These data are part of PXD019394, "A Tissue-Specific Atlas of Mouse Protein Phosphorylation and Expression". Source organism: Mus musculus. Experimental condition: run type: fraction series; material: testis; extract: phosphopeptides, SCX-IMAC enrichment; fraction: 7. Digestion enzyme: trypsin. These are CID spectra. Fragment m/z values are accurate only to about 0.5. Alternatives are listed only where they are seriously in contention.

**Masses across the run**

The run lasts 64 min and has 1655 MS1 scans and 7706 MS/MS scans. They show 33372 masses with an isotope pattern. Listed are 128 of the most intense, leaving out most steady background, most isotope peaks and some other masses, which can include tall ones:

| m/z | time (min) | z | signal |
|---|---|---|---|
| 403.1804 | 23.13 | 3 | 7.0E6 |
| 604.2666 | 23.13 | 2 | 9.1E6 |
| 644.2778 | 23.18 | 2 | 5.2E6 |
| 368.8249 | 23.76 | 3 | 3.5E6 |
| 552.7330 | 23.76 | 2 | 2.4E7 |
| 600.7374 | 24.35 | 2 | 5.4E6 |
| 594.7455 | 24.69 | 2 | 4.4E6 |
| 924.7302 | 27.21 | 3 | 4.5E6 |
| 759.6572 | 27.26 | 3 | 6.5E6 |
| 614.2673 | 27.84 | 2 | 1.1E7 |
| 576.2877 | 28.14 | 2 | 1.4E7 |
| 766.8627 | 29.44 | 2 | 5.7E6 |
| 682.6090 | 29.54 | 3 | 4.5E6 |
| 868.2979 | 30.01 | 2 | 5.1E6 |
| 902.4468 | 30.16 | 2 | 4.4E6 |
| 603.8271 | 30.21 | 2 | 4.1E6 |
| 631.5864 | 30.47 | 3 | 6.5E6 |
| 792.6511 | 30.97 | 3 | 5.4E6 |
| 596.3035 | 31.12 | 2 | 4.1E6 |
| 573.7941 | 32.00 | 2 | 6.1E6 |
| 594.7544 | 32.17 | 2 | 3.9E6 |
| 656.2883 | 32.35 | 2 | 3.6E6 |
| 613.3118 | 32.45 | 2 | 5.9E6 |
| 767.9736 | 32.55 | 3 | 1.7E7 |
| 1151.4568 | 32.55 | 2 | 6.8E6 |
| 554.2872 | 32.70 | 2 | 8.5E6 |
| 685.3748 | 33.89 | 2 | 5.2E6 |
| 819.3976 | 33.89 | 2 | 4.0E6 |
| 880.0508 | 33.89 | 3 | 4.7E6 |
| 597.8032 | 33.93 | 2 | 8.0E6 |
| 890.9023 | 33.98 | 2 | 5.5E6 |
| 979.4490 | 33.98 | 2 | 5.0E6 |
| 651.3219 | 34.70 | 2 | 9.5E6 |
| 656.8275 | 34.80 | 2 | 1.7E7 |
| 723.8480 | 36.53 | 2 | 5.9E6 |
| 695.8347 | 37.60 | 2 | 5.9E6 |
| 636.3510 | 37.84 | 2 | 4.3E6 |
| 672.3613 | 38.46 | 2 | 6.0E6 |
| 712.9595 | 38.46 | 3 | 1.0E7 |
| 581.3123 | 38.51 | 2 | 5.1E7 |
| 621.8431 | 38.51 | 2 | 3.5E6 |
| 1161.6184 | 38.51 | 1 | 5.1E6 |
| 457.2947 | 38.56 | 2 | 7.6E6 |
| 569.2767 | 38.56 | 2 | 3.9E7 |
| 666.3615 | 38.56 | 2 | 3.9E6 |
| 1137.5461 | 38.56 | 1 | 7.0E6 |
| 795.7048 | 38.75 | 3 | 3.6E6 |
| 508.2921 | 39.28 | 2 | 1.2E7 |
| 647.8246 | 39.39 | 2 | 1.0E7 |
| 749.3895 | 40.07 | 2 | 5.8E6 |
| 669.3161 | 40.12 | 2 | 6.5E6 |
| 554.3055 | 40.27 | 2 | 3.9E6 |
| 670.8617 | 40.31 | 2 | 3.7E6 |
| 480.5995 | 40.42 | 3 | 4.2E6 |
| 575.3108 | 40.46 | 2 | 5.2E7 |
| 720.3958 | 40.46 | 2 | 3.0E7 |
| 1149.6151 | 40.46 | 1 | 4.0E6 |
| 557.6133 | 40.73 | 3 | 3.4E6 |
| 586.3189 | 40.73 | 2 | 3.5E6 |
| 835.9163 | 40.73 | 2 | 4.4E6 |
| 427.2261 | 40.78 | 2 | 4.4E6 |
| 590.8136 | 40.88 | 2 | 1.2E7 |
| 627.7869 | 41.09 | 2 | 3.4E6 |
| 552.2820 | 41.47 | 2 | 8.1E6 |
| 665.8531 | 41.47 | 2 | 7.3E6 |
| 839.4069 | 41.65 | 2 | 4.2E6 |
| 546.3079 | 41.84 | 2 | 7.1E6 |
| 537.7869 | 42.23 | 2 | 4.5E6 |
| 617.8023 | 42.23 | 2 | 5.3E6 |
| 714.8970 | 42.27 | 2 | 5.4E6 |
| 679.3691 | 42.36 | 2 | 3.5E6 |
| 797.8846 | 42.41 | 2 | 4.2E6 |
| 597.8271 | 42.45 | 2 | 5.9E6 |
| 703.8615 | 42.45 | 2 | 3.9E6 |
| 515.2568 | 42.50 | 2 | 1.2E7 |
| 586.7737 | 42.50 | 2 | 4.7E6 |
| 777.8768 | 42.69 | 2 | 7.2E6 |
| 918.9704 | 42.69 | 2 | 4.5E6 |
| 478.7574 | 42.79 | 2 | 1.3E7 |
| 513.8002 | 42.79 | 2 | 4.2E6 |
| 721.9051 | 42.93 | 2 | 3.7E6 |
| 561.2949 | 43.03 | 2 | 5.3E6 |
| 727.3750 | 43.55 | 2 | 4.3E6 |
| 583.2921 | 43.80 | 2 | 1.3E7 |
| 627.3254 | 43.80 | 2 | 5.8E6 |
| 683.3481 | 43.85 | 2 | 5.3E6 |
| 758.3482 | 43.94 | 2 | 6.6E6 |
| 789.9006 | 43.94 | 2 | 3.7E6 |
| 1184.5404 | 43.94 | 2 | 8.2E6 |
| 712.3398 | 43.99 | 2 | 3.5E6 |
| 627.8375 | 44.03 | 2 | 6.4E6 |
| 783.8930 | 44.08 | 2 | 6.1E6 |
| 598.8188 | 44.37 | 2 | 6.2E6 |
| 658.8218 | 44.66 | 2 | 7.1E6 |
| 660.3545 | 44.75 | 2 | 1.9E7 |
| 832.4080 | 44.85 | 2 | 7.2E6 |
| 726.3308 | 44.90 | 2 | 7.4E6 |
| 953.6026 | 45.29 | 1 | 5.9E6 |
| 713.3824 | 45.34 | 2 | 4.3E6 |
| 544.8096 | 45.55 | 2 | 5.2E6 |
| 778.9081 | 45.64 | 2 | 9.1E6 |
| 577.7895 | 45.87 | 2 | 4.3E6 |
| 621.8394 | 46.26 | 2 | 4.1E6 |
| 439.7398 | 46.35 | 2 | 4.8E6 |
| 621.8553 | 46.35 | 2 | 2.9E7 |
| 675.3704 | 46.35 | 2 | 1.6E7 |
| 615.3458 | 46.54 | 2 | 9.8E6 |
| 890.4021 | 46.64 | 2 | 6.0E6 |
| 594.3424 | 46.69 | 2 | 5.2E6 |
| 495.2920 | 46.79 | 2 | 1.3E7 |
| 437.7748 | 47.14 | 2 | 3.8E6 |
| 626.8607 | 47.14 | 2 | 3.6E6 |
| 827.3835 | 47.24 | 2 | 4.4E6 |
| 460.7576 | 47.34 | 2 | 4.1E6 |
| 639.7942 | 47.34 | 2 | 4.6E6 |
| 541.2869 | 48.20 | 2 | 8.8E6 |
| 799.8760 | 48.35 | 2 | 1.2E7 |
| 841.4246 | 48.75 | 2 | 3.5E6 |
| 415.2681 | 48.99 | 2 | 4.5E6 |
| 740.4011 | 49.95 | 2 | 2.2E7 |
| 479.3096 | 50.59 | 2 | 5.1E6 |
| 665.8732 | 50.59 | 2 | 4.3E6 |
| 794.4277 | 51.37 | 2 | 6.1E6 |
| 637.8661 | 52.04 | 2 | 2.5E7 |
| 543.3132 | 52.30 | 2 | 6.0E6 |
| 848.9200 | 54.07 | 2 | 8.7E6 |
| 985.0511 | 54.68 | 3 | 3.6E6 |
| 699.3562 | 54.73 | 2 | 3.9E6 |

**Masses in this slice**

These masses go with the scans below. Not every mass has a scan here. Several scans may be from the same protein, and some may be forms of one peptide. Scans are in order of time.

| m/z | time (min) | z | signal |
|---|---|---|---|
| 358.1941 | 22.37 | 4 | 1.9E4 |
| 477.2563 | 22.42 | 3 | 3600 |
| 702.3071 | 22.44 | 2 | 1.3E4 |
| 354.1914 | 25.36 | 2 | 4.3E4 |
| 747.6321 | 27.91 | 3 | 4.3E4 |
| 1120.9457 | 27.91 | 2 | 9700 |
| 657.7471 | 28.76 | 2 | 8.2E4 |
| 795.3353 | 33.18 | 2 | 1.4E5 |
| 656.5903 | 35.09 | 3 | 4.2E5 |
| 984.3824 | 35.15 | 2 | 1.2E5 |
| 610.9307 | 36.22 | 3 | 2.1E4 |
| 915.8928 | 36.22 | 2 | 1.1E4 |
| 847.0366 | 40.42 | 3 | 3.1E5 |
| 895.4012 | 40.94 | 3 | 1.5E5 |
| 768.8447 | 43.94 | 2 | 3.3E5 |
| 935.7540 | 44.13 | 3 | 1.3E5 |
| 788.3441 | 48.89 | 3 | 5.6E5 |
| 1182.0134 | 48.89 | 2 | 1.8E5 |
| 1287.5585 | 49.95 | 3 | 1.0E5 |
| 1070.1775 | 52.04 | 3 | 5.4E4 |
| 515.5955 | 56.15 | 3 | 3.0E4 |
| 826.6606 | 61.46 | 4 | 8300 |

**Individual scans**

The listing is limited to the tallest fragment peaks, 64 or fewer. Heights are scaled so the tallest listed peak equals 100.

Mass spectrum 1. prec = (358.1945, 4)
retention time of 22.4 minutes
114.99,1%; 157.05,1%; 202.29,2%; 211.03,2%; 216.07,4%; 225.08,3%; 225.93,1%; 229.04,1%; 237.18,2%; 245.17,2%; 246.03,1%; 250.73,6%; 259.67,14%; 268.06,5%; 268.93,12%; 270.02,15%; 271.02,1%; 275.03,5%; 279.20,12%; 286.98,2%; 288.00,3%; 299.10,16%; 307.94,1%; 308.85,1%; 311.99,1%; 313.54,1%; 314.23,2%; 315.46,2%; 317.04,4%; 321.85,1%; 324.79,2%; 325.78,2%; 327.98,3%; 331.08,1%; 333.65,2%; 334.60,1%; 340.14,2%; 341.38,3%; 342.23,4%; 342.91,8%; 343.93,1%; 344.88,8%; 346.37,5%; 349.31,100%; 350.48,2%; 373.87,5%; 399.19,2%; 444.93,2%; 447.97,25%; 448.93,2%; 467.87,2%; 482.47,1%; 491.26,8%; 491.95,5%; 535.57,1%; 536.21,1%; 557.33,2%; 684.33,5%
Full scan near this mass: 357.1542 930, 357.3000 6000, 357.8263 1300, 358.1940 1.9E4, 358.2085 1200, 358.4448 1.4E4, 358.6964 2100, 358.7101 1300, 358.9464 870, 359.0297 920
Ions assigned: 259.67 -> b5-H2O^2; 268.93 -> b5^2; 275.03 -> b2; 299.10 -> y9^3; 342.91 -> y7^2; 373.87 -> b7^2; 399.19 -> y8^2; 447.97 -> y9^2; 491.26 -> y10^2; 684.33 -> y7
Best match: HHSSSPLPGAKPSK (98%)
Source protein: KAT8 regulatory NSL complex subunit 3 (Kansl3, A2RSY1)

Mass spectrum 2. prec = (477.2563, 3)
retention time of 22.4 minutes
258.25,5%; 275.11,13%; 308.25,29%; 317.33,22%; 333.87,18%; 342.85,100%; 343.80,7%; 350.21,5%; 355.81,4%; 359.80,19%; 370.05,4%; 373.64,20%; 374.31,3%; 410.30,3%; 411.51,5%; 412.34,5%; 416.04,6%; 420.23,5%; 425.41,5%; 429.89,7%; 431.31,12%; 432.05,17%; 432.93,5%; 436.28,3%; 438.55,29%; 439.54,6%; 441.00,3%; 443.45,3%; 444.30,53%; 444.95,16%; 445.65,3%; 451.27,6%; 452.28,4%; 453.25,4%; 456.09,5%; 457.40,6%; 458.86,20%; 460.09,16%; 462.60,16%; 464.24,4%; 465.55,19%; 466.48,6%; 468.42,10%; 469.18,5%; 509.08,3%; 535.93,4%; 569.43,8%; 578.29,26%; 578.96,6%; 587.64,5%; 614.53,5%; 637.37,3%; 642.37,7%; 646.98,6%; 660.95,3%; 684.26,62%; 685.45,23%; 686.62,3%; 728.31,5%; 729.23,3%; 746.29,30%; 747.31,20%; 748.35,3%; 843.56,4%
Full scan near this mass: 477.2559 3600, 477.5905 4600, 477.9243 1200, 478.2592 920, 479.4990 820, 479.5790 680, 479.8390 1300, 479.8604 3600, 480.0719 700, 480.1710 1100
Same neutral mass as scan 1, at another charge and at about the same time. The peaks in common include that scan's b2, b7^2, y7 and y7^2.
Ions assigned: 275.11 -> b2; 317.33 -> b6^2; 342.85 -> y7^2; 373.64 -> b7^2; 578.29 -> y12^2; 684.26 -> y7; 685.45 -> y7 M+1; 746.29 -> b7
Best match: HHSSSPLPGAKPSK (99%)
Source protein: KAT8 regulatory NSL complex subunit 3 (Kansl3, A2RSY1)

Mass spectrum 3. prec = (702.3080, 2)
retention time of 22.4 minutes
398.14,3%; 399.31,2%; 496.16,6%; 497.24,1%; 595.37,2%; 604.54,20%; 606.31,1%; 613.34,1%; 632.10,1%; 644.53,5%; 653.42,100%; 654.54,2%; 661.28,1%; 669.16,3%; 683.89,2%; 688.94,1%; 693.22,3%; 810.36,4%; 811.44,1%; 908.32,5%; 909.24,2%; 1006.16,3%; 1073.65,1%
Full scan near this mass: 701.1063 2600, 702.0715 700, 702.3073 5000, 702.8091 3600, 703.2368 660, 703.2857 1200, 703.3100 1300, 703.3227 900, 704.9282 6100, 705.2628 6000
Ions assigned: 496.16 -> y4; 497.24 -> y4 M+1; 595.37 -> b6-H2O; 613.34 -> b6; 653.42 -> parent-H3PO4^2; 693.22 -> y6-H3PO4; 810.36 -> b8-H3PO4; 811.44 -> b8-H3PO4 M+1; 1006.16 -> y8
Best match: AKVVSQS[+79.9663]QPGS[+79.9663]R (55%); else AKVVS[+79.9663]QSQPGS[+79.9663]R (30%)
Same sequence; the site is what is uncertain.
Source protein: CLIP-associating protein 1 (Clasp1, A0A087WNW8)

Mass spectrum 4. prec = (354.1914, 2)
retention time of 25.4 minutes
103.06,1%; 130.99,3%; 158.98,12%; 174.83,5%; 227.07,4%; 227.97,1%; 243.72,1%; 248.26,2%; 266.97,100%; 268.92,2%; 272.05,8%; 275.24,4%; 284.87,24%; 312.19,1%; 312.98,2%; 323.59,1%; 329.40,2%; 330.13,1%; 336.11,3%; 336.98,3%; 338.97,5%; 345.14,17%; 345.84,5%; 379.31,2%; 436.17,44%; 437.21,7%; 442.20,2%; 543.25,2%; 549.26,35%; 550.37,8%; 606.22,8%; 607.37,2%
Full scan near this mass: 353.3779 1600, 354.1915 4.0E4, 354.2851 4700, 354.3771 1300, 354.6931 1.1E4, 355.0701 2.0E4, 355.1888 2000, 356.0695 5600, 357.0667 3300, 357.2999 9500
Ions assigned: 130.99 -> a2; 158.98 -> b2; 248.26 -> y2; 272.05 -> b3; 275.24 -> y5^2; 345.14 -> parent-H2O^2; 436.17 -> y4; 437.21 -> y4 M+1; 543.25 -> b6-H2O; 549.26 -> y5; 550.37 -> y5 M+1
Best match: GTIMGTK (80%)
Source protein: Kinesin-like protein KIF26A (Kif26a, Q52KG5), if the peptide is right

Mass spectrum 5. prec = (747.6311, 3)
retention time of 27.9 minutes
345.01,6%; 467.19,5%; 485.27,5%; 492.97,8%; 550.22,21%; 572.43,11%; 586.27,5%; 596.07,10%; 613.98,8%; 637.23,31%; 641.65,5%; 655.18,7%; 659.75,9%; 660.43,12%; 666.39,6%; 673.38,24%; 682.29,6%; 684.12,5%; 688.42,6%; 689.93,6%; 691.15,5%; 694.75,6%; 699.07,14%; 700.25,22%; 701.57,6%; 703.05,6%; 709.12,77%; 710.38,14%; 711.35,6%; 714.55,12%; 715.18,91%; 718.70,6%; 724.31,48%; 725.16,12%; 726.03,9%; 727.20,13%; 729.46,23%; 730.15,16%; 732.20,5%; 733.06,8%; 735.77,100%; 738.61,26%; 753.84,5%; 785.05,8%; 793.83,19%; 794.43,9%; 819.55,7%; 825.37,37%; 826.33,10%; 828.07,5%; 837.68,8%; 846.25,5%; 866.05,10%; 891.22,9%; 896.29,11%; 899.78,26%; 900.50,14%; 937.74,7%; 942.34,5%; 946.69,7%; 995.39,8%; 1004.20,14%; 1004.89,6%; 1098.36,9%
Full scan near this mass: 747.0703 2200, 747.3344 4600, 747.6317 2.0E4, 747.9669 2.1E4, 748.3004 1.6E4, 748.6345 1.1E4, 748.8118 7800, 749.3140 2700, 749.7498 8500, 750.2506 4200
Ions assigned: 550.22 -> y6; 572.43 -> b11^2; 637.23 -> y7; 655.18 -> b6; 659.75 -> b14-H3PO4^2; 673.38 -> b13^2; 700.25 -> b14-NH3^2 or b14-H2O^2; 709.12 -> b14^2; 710.38 -> b15-H3PO4^2; 715.18 -> parent-H3PO4^3; 724.31 -> y8; 725.16 -> y8 M+1; 753.84 -> b16-H3PO4^2; 793.83 -> y17^2 or b16-H2O^2; 825.37 -> y9; 826.33 -> y9 M+1; 846.25 -> b17^2; 866.05 -> b18-H2O^2; 896.29 -> y10; 899.78 -> y19^2; 995.39 -> b21-H2O^2; 1098.36 -> y12
Best match: AGFS[+79.9663]PDSSKADSDATSSGGSDSK (99%)
Source protein: Mediator of RNA polymerase II transcription subunit 26 (Med26, Q7TN02)

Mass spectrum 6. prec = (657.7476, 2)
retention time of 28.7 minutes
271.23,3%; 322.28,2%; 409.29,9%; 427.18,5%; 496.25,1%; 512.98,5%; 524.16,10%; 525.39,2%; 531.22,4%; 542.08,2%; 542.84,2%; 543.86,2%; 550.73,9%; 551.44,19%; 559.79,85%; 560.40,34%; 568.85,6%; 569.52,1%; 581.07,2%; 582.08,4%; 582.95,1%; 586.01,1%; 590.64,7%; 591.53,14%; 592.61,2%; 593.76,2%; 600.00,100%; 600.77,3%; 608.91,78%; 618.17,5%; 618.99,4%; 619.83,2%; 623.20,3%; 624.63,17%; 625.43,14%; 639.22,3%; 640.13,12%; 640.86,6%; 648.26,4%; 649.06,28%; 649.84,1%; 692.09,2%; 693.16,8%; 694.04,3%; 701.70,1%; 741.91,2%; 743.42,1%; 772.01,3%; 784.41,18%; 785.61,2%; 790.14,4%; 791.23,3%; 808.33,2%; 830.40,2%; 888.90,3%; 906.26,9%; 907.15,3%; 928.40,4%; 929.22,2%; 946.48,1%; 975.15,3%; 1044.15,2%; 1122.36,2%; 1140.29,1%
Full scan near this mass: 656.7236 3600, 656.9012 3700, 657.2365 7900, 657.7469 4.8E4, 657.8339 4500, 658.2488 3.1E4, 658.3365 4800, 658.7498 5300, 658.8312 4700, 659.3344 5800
Ions assigned: 271.23 -> b2; 409.29 -> y3; 427.18 -> b4-H3PO4; 524.16 -> y4; 608.91 -> parent-H3PO4^2; 623.20 -> y5; 692.09 -> b5; 693.16 -> b6-H3PO4; 694.04 -> b6-H3PO4 M+1; 790.14 -> y6; 808.33 -> b7-H3PO4; 906.26 -> b7; 907.15 -> b7 M+1; 975.15 -> b8-H2O; 1044.15 -> y8
Best match: NRSS[+79.9663]S[+79.9663]VDSFR (55%); else NRS[+79.9663]SS[+79.9663]VDSFR (45%)
Same sequence; the site is what is uncertain.
Source protein: Centrosomal protein CCDC61 (Ccdc61, Q3UJV1)

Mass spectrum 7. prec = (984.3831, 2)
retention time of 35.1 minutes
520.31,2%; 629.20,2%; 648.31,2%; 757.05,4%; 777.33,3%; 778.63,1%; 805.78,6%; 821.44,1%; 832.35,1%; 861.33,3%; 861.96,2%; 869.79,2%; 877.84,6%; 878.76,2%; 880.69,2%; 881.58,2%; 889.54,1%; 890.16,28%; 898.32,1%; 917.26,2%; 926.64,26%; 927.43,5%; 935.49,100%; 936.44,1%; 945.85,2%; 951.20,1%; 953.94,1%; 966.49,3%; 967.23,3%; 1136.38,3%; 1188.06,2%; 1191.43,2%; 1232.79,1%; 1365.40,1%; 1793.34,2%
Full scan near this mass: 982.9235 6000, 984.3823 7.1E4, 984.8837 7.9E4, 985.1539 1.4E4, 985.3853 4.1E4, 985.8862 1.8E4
Ions assigned: 648.31 -> y5; 757.05 -> y12-H3PO4^2; 777.33 -> y6; 805.78 -> y12^2; 861.33 -> y13-H2O^2; 877.84 -> y14-H3PO4^2; 926.64 -> y14^2; 935.49 -> parent-H3PO4^2; 1136.38 -> y9; 1191.43 -> b9; 1365.40 -> y11-H3PO4
Best match: DLEFC[+57.0215]S[+79.9663]TEEEKETDR (95%)
Source protein: La-related protein 7 (Larp7, Q05CL8)

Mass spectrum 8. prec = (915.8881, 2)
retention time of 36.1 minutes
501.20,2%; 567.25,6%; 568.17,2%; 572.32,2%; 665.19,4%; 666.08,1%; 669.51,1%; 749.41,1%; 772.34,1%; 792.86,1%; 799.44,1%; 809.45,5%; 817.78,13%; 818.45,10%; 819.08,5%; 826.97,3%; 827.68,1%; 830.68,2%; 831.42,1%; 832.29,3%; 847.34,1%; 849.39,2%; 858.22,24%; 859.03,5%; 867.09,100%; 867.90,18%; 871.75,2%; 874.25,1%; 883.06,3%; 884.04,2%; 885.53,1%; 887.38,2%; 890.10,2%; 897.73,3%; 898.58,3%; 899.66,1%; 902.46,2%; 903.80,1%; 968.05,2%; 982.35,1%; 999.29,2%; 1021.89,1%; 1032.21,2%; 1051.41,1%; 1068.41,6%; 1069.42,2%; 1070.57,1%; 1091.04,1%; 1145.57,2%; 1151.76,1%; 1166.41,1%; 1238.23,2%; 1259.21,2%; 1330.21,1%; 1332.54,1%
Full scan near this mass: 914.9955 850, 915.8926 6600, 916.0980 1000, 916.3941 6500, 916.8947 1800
Ions assigned: 567.25 -> y5-H3PO4; 665.19 -> y5; 666.08 -> y5 M+1; 832.29 -> y6; 847.34 -> y7-H3PO4; 858.22 -> a9; 867.09 -> parent-H3PO4^2; 999.29 -> b10; 1032.21 -> y8; 1068.41 -> b11-H3PO4; 1069.42 -> b11-H3PO4 M+1; 1145.57 -> y9; 1332.54 -> b13-H3PO4
Best match: TRNEAGGLSLS[+79.9663]PS[+79.9663]PER (98%)
Source protein: Scavenger receptor class F member 2 (Scarf2, P59222)

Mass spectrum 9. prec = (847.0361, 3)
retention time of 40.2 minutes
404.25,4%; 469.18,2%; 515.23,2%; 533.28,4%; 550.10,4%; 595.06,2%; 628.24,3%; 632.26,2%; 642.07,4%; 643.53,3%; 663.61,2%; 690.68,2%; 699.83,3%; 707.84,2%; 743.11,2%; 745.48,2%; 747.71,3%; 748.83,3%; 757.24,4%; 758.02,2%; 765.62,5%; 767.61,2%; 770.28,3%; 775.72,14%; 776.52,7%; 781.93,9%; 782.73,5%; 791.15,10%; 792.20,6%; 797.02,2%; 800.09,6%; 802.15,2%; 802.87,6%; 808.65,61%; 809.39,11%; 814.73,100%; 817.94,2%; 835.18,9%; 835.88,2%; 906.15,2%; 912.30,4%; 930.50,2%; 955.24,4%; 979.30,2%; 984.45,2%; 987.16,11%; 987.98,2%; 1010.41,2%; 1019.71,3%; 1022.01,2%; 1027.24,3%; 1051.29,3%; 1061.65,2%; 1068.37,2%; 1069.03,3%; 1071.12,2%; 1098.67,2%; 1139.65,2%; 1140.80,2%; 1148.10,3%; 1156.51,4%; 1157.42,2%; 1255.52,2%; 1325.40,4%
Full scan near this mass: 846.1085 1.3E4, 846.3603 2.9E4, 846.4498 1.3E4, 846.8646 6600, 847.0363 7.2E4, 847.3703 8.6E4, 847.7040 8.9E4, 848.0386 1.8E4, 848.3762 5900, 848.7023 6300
Ions assigned: 404.25 -> y3; 469.18 -> b5-H3PO4; 533.28 -> y4; 632.26 -> y5; 699.83 -> b13^2; 707.84 -> b14-H3PO4^2; 781.93 -> y14-H2O^2; 791.15 -> y14^2; 814.73 -> parent-H3PO4^3; 912.30 -> y7; 987.16 -> y17^2; 1019.71 -> b19-H3PO4^2; 1027.24 -> y8; 1068.37 -> b19^2; 1325.40 -> y11
Best match: VKATS[+79.9663]PKS[+79.9663]PSAALNDS[+79.9663]LVEC[+57.0215]PK (70%); else VKATS[+79.9663]PKSPS[+79.9663]AALNDS[+79.9663]LVEC[+57.0215]PK (10%); else VKAT[+79.9663]SPKS[+79.9663]PSAALNDS[+79.9663]LVEC[+57.0215]PK (5%)
Same sequence; the site is what is uncertain.
Source protein: Centrosomal protein of 55 kDa (Cep55, Q8BT07)

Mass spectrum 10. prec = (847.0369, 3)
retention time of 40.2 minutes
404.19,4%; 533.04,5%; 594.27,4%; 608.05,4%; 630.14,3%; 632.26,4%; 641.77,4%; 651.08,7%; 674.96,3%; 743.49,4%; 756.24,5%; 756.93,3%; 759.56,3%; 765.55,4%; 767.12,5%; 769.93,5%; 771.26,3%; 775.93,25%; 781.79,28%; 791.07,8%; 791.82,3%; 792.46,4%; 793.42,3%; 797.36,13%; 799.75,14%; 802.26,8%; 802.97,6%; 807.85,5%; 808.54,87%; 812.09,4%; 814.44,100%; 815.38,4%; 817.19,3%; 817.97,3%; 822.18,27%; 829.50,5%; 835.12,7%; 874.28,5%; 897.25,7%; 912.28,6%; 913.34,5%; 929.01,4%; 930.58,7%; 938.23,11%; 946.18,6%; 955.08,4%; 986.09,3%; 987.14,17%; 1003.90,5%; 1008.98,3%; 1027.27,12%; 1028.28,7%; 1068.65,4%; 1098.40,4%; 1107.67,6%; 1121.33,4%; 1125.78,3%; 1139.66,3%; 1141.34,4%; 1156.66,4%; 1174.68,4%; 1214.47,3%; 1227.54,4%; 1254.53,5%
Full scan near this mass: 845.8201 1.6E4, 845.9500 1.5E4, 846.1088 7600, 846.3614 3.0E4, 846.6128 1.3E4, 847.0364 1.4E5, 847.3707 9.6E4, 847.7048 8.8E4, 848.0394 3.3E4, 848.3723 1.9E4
Ions assigned: 404.19 -> y3; 594.27 -> b12-H3PO4^2; 632.26 -> y5; 651.08 -> b13-H3PO4^2; 756.93 -> b14^2; 781.79 -> y14-H2O^2 or y21-H3PO4^3; 791.07 -> y14^2; 792.46 -> b7; 912.28 -> y7; 938.23 -> y17-H3PO4^2 or y16^2; 987.14 -> y17^2; 1027.27 -> y8; 1028.28 -> y8 M+1; 1068.65 -> b19^2; 1107.67 -> y20-H3PO4^2; 1141.34 -> y9; 1214.47 -> b11; 1227.54 -> y11-H3PO4; 1254.53 -> y10
Best match: VKATS[+79.9663]PKS[+79.9663]PSAALNDS[+79.9663]LVEC[+57.0215]PK (75%); else VKAT[+79.9663]SPKS[+79.9663]PSAALNDS[+79.9663]LVEC[+57.0215]PK (10%); else VKATS[+79.9663]PKSPS[+79.9663]AALNDS[+79.9663]LVEC[+57.0215]PK (5%)
Same sequence; the site is what is uncertain.
Source protein: Centrosomal protein of 55 kDa (Cep55, Q8BT07)

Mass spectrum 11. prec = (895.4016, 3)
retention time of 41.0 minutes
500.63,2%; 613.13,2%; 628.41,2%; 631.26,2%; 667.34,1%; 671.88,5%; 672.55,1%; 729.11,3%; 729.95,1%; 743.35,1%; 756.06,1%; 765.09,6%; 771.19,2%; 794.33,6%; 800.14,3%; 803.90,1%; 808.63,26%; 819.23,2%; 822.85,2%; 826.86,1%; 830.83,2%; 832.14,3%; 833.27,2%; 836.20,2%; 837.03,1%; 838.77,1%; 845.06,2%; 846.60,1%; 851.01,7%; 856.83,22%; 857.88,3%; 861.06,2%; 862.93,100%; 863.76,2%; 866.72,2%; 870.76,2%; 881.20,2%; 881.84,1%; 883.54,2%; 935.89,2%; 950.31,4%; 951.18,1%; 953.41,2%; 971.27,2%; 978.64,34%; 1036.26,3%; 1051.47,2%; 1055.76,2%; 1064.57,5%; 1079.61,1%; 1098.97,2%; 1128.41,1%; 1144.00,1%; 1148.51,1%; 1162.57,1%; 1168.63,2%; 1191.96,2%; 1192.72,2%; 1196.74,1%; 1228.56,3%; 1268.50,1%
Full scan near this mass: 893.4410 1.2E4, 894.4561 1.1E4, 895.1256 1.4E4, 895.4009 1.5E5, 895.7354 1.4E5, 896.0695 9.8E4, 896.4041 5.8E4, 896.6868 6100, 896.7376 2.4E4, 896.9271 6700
Ions assigned: 631.26 -> b8-H3PO4; 729.11 -> b8; 729.95 -> b8 M+1; 765.09 -> y14^2; 794.33 -> b17-H3PO4^2; 808.63 -> y15^2; 845.06 -> b18-H3PO4^2; 862.93 -> parent-H3PO4^3; 950.31 -> y18^2; 978.64 -> y19^2; 1036.26 -> y20^2; 1064.57 -> y21^2; 1098.97 -> y22-H3PO4^2
Best match: MGSGGS[+79.9663]GDGPSVSWSQQTRPAAAVTGR (70%); else MGS[+79.9663]GGSGDGPSVSWSQQTRPAAAVTGR (30%)
Same sequence; the site is what is uncertain.
Source protein: Centrosomal protein CCDC61 (Ccdc61, Q3UJV1)

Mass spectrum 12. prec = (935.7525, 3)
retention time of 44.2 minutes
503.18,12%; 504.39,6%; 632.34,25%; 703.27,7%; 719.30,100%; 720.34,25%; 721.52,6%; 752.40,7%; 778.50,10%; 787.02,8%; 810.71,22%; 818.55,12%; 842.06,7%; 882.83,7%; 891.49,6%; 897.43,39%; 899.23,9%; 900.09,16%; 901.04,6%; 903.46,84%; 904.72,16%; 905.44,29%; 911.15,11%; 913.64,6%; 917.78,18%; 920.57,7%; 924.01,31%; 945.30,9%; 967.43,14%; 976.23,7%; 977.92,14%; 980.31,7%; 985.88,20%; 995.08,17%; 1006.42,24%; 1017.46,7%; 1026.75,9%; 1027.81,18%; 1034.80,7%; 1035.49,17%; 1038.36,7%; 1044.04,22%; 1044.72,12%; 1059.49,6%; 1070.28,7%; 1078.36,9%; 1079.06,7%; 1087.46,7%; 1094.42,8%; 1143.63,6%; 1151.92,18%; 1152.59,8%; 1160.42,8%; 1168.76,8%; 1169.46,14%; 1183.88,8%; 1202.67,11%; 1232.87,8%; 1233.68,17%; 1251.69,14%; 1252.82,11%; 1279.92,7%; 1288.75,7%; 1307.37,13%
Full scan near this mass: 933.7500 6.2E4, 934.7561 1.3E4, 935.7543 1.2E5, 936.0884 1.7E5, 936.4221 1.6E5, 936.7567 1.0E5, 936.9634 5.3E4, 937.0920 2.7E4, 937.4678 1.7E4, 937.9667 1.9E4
Ions assigned: 503.18 -> y4; 632.34 -> y5; 719.30 -> y6; 720.34 -> y6 M+1; 752.40 -> b7; 778.50 -> b14^2; 787.02 -> b15-H3PO4^2; 842.06 -> y15^2; 903.46 -> parent-H3PO4^3; 905.44 -> y8; 985.88 -> b18-NH3^2 or b18-H2O^2; 995.08 -> b19-H3PO4^2; 1006.42 -> y9; 1027.81 -> y18^2 or y19-H3PO4^2; 1038.36 -> b20-H3PO4^2; 1044.04 -> b19^2; 1078.36 -> b20-H2O^2; 1087.46 -> b20^2; 1151.92 -> b21^2; 1169.46 -> y21^2; 1232.87 -> y22^2
Best match: VLQKPSVFGS[+79.9663]DSDDDETSVSESLQR (75%); else VLQKPSVFGSDS[+79.9663]DDDETSVSESLQR (15%); else VLQKPS[+79.9663]VFGSDSDDDETSVSESLQR (10%)
Same sequence; the site is what is uncertain.
Source protein: Nuclear speckle splicing regulatory protein 1 (Nsrp1, Q5NCR9)

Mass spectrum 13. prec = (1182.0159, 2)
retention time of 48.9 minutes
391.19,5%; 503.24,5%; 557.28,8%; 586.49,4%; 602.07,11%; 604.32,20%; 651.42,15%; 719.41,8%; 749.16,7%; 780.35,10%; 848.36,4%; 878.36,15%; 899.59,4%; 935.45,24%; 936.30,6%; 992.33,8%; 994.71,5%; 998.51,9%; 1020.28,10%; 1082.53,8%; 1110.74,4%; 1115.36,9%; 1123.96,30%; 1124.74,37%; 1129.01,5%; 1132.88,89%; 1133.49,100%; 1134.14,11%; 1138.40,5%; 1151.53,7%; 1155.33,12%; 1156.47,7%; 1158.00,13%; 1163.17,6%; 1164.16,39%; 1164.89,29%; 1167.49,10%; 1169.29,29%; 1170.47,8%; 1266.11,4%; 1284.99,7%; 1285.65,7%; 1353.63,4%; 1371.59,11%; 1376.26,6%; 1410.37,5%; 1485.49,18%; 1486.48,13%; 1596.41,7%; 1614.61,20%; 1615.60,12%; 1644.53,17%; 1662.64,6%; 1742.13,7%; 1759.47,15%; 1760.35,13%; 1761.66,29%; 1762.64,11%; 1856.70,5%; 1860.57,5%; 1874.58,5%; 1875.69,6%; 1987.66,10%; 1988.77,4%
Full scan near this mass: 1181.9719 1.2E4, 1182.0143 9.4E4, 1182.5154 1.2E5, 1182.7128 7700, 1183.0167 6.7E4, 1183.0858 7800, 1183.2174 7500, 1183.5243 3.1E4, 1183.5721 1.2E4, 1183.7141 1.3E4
Ions assigned: 391.19 -> b4-H3PO4; 503.24 -> y5; 602.07 -> b5; 604.32 -> y6; 651.42 -> b6-H3PO4; 719.41 -> y7; 749.16 -> b6; 780.35 -> b7-H3PO4; 848.36 -> y8; 878.36 -> b7; 935.45 -> y9; 936.30 -> y9 M+1; 992.33 -> b8; 994.71 -> y18^2; 1082.53 -> y10; 1133.49 -> parent-H3PO4^2; 1151.53 -> y11-H2O; 1169.29 -> y11; 1170.47 -> y11 M+1; 1353.63 -> y13-H2O; 1371.59 -> y13; 1410.37 -> b12-H2O; 1485.49 -> y14; 1486.48 -> y14 M+1; 1596.41 -> y15-H2O; 1614.61 -> y15; 1615.60 -> y15 M+1; 1644.53 -> b14; 1759.47 -> b15; 1760.35 -> b15 M+1; 1761.66 -> y16; 1856.70 -> y17-H2O; 1860.57 -> b16; 1874.58 -> y17; 1875.69 -> y17 M+1; 1987.66 -> y18; 1988.77 -> y18 M+1
Best match: AHS[+79.9663]LLFENSDSFSEDTGTLGR (99%)
Source protein: Phosphatase and actin regulator 4 (Phactr4, Q501J7)

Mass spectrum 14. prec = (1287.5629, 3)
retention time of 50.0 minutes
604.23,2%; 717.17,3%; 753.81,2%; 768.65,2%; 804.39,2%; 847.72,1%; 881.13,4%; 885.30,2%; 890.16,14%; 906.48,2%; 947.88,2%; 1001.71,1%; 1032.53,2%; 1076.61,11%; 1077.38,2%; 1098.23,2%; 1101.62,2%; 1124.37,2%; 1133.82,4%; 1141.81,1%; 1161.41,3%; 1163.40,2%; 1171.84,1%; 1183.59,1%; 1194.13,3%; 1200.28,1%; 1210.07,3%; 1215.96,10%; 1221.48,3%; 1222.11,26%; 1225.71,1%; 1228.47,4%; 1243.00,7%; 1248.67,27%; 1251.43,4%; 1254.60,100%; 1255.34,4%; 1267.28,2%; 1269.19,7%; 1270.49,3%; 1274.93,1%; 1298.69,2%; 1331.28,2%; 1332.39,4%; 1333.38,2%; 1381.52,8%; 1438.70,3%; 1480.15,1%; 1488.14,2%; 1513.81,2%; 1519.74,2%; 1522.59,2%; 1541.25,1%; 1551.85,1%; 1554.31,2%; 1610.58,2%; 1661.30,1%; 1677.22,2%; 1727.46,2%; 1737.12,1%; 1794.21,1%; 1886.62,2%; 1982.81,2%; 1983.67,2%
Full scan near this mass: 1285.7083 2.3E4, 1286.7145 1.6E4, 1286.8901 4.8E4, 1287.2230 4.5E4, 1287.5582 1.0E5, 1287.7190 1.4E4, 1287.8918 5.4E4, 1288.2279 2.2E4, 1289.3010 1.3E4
Ions assigned: 890.16 -> y16^2; 947.88 -> y17^2; 1032.53 -> y19^2; 1133.82 -> y21^2; 1248.67 -> y11; 1254.60 -> parent-H3PO4^3; 1332.39 -> y25-H3PO4^2; 1381.52 -> y25^2; 1438.70 -> y26^2; 1982.81 -> b18-H3PO4; 1983.67 -> b18-H3PO4 M+1
Best match: TC[+57.0215]EGRLS[+79.9663]VDS[+79.9663]QEADSGLDSGTERFPSISESLVNR selected as M+2 (45%); else TC[+57.0215]EGRLS[+79.9663]VDSQEADS[+79.9663]GLDSGTERFPSISESLVNR selected as M+2 (30%); else T[+79.9663]C[+57.0215]EGRLSVDS[+79.9663]QEADSGLDSGTERFPSISESLVNR selected as M+2 (10%); else T[+79.9663]C[+57.0215]EGRLSVDSQEADS[+79.9663]GLDSGTERFPSISESLVNR selected as M+2 (5%)
Same sequence; the site is what is uncertain.
Source protein: Rho guanine nucleotide exchange factor 11 (Arhgef11, Q68FM7)

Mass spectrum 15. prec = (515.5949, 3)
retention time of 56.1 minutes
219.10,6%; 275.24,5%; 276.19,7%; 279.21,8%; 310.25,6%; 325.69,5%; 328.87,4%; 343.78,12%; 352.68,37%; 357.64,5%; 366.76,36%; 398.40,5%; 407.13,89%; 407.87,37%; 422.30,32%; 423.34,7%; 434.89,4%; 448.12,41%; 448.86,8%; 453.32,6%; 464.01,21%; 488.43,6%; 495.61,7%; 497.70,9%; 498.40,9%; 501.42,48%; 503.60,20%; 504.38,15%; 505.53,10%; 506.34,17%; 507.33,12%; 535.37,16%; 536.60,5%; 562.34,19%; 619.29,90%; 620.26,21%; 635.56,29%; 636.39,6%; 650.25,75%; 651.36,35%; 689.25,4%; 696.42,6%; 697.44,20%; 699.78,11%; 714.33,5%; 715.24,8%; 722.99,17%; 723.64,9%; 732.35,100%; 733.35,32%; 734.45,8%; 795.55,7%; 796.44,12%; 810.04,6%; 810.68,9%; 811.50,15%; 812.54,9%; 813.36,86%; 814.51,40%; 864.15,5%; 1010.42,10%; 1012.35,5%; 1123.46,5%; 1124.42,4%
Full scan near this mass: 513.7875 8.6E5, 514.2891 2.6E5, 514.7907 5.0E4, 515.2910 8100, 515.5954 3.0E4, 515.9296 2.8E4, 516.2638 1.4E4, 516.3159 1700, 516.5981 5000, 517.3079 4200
Ions assigned: 275.24 -> y2; 310.25 -> b5^2; 325.69 -> y5^2; 357.64 -> b6-H2O^2; 366.76 -> b6^2; 407.13 -> y6^2; 422.30 -> y3; 423.34 -> y3 M+1; 448.12 -> b7^2; 464.01 -> y7^2; 535.37 -> y4; 562.34 -> b9^2; 619.29 -> b5; 620.26 -> b5 M+1; 650.25 -> y5; 651.36 -> y5 M+1; 699.78 -> b11^2; 722.99 -> y11^2; 732.35 -> b6; 733.35 -> b6 M+1; 813.36 -> y6; 814.51 -> y6 M+1; 1010.42 -> b8; 1123.46 -> b9; 1124.42 -> b9 M+1
Best match: [+43.0058]-GFKDQIYDIFQK (65%)
Source protein: Eukaryotic initiation factor 4A-I (Eif4a1, P60843), if the peptide is right

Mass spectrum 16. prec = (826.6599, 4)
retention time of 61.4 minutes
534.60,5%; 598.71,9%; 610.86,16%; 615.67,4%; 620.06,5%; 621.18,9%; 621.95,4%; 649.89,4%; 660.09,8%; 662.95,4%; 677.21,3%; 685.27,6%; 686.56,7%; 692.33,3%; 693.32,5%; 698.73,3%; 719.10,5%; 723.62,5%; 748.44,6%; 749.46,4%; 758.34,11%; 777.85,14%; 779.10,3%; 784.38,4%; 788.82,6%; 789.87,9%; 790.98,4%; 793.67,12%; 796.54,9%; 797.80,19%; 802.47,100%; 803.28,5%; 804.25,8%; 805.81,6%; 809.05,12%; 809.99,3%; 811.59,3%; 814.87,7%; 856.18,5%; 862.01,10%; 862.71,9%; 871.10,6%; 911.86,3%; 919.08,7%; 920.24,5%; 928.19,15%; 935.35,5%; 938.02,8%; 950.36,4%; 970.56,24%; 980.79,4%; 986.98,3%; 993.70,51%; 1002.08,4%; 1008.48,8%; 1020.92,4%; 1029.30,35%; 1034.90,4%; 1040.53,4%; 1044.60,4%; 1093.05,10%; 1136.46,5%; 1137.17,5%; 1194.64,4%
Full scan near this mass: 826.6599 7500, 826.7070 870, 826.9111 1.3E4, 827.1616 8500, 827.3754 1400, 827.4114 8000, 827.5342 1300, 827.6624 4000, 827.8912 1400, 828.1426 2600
Ions assigned: 598.71 -> y10^2; 621.18 -> b6-H3PO4; 719.10 -> b6; 802.47 -> parent-H3PO4^4; 804.25 -> y7; 928.19 -> y17^2; 993.70 -> y18^2; 1029.30 -> y19^2; 1093.05 -> y20^2; 1136.46 -> y21^2
Best match: NS[+79.9663]NPIIAELSQAMNSGTVLSKPS[+79.9663]PPLPPKR (75%); else NSNPIIAELS[+79.9663]QAMNSGTVLSKPS[+79.9663]PPLPPKR (15%); else NSNPIIAELSQAMNS[+79.9663]GTVLSKPS[+79.9663]PPLPPKR (5%)
Same sequence; the site is what is uncertain.
Source protein: Phosphatase and actin regulator 4 (Phactr4, Q501J7)

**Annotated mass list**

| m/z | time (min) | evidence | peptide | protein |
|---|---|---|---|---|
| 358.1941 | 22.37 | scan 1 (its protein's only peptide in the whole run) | HHSSSPLPGAKPSK | Kansl3 (rests on one peptide) |
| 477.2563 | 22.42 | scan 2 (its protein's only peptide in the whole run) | HHSSSPLPGAKPSK | Kansl3 (rests on one peptide) |
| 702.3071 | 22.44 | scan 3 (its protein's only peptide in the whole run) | AKVVSQS[+79.9663]QPGS[+79.9663]R (site uncertain) | Clasp1 (rests on one peptide) |
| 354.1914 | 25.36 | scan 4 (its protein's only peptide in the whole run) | GTIMGTK (uncertain) | Kif26a, if the peptide is right (rests on one peptide) |
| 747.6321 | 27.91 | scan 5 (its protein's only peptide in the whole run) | AGFS[+79.9663]PDSSKADSDATSSGGSDSK | Med26 (rests on one peptide) |
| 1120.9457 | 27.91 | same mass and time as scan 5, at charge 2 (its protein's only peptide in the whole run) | AGFS[+79.9663]PDSSKADSDATSSGGSDSK | Med26 (rests on one peptide) |
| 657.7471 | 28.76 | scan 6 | NRSS[+79.9663]S[+79.9663]VDSFR (site uncertain) | Ccdc61 |
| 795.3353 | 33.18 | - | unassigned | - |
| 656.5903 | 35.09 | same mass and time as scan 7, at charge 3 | DLEFC[+57.0215]S[+79.9663]TEEEKETDR | Larp7 |
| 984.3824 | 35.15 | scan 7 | DLEFC[+57.0215]S[+79.9663]TEEEKETDR | Larp7 |
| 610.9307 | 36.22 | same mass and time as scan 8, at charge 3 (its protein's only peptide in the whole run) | TRNEAGGLSLS[+79.9663]PS[+79.9663]PER | Scarf2 (rests on one peptide) |
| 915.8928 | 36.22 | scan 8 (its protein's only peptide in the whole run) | TRNEAGGLSLS[+79.9663]PS[+79.9663]PER | Scarf2 (rests on one peptide) |
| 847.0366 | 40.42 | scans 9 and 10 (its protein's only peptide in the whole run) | VKATS[+79.9663]PKS[+79.9663]PSAALNDS[+79.9663]LVEC[+57.0215]PK (site uncertain) | Cep55 (rests on one peptide) |
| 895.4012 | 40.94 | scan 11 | MGSGGS[+79.9663]GDGPSVSWSQQTRPAAAVTGR (site uncertain) | Ccdc61 |
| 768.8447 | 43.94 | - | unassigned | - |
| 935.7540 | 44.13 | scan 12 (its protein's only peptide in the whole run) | VLQKPSVFGS[+79.9663]DSDDDETSVSESLQR (site uncertain) | Nsrp1 (rests on one peptide) |
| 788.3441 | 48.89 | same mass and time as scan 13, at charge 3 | AHS[+79.9663]LLFENSDSFSEDTGTLGR | Phactr4 |
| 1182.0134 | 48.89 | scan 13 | AHS[+79.9663]LLFENSDSFSEDTGTLGR | Phactr4 |
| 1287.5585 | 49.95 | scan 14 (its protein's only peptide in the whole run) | TC[+57.0215]EGRLS[+79.9663]VDS[+79.9663]QEADSGLDSGTERFPSISESLVNR selected as M+2 (site uncertain) | Arhgef11 (rests on one peptide) |
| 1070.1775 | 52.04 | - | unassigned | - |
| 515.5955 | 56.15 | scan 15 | [+43.0058]-GFKDQIYDIFQK (uncertain) | Eif4a1, if the peptide is right |
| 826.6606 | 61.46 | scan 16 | NS[+79.9663]NPIIAELSQAMNSGTVLSKPS[+79.9663]PPLPPKR (site uncertain) | Phactr4 |

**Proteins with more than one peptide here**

- Scans 6 and 11: 2 peptides of Centrosomal protein CCDC61 (Ccdc61, Q3UJV1). These scans cover residues 369-395 and 404-413 of its 511 residues.
- Scans 13 and 16: 2 peptides of Phosphatase and actin regulator 4 (Phactr4, Q501J7). These scans cover residues 263-292 and 434-454 of its 694 residues.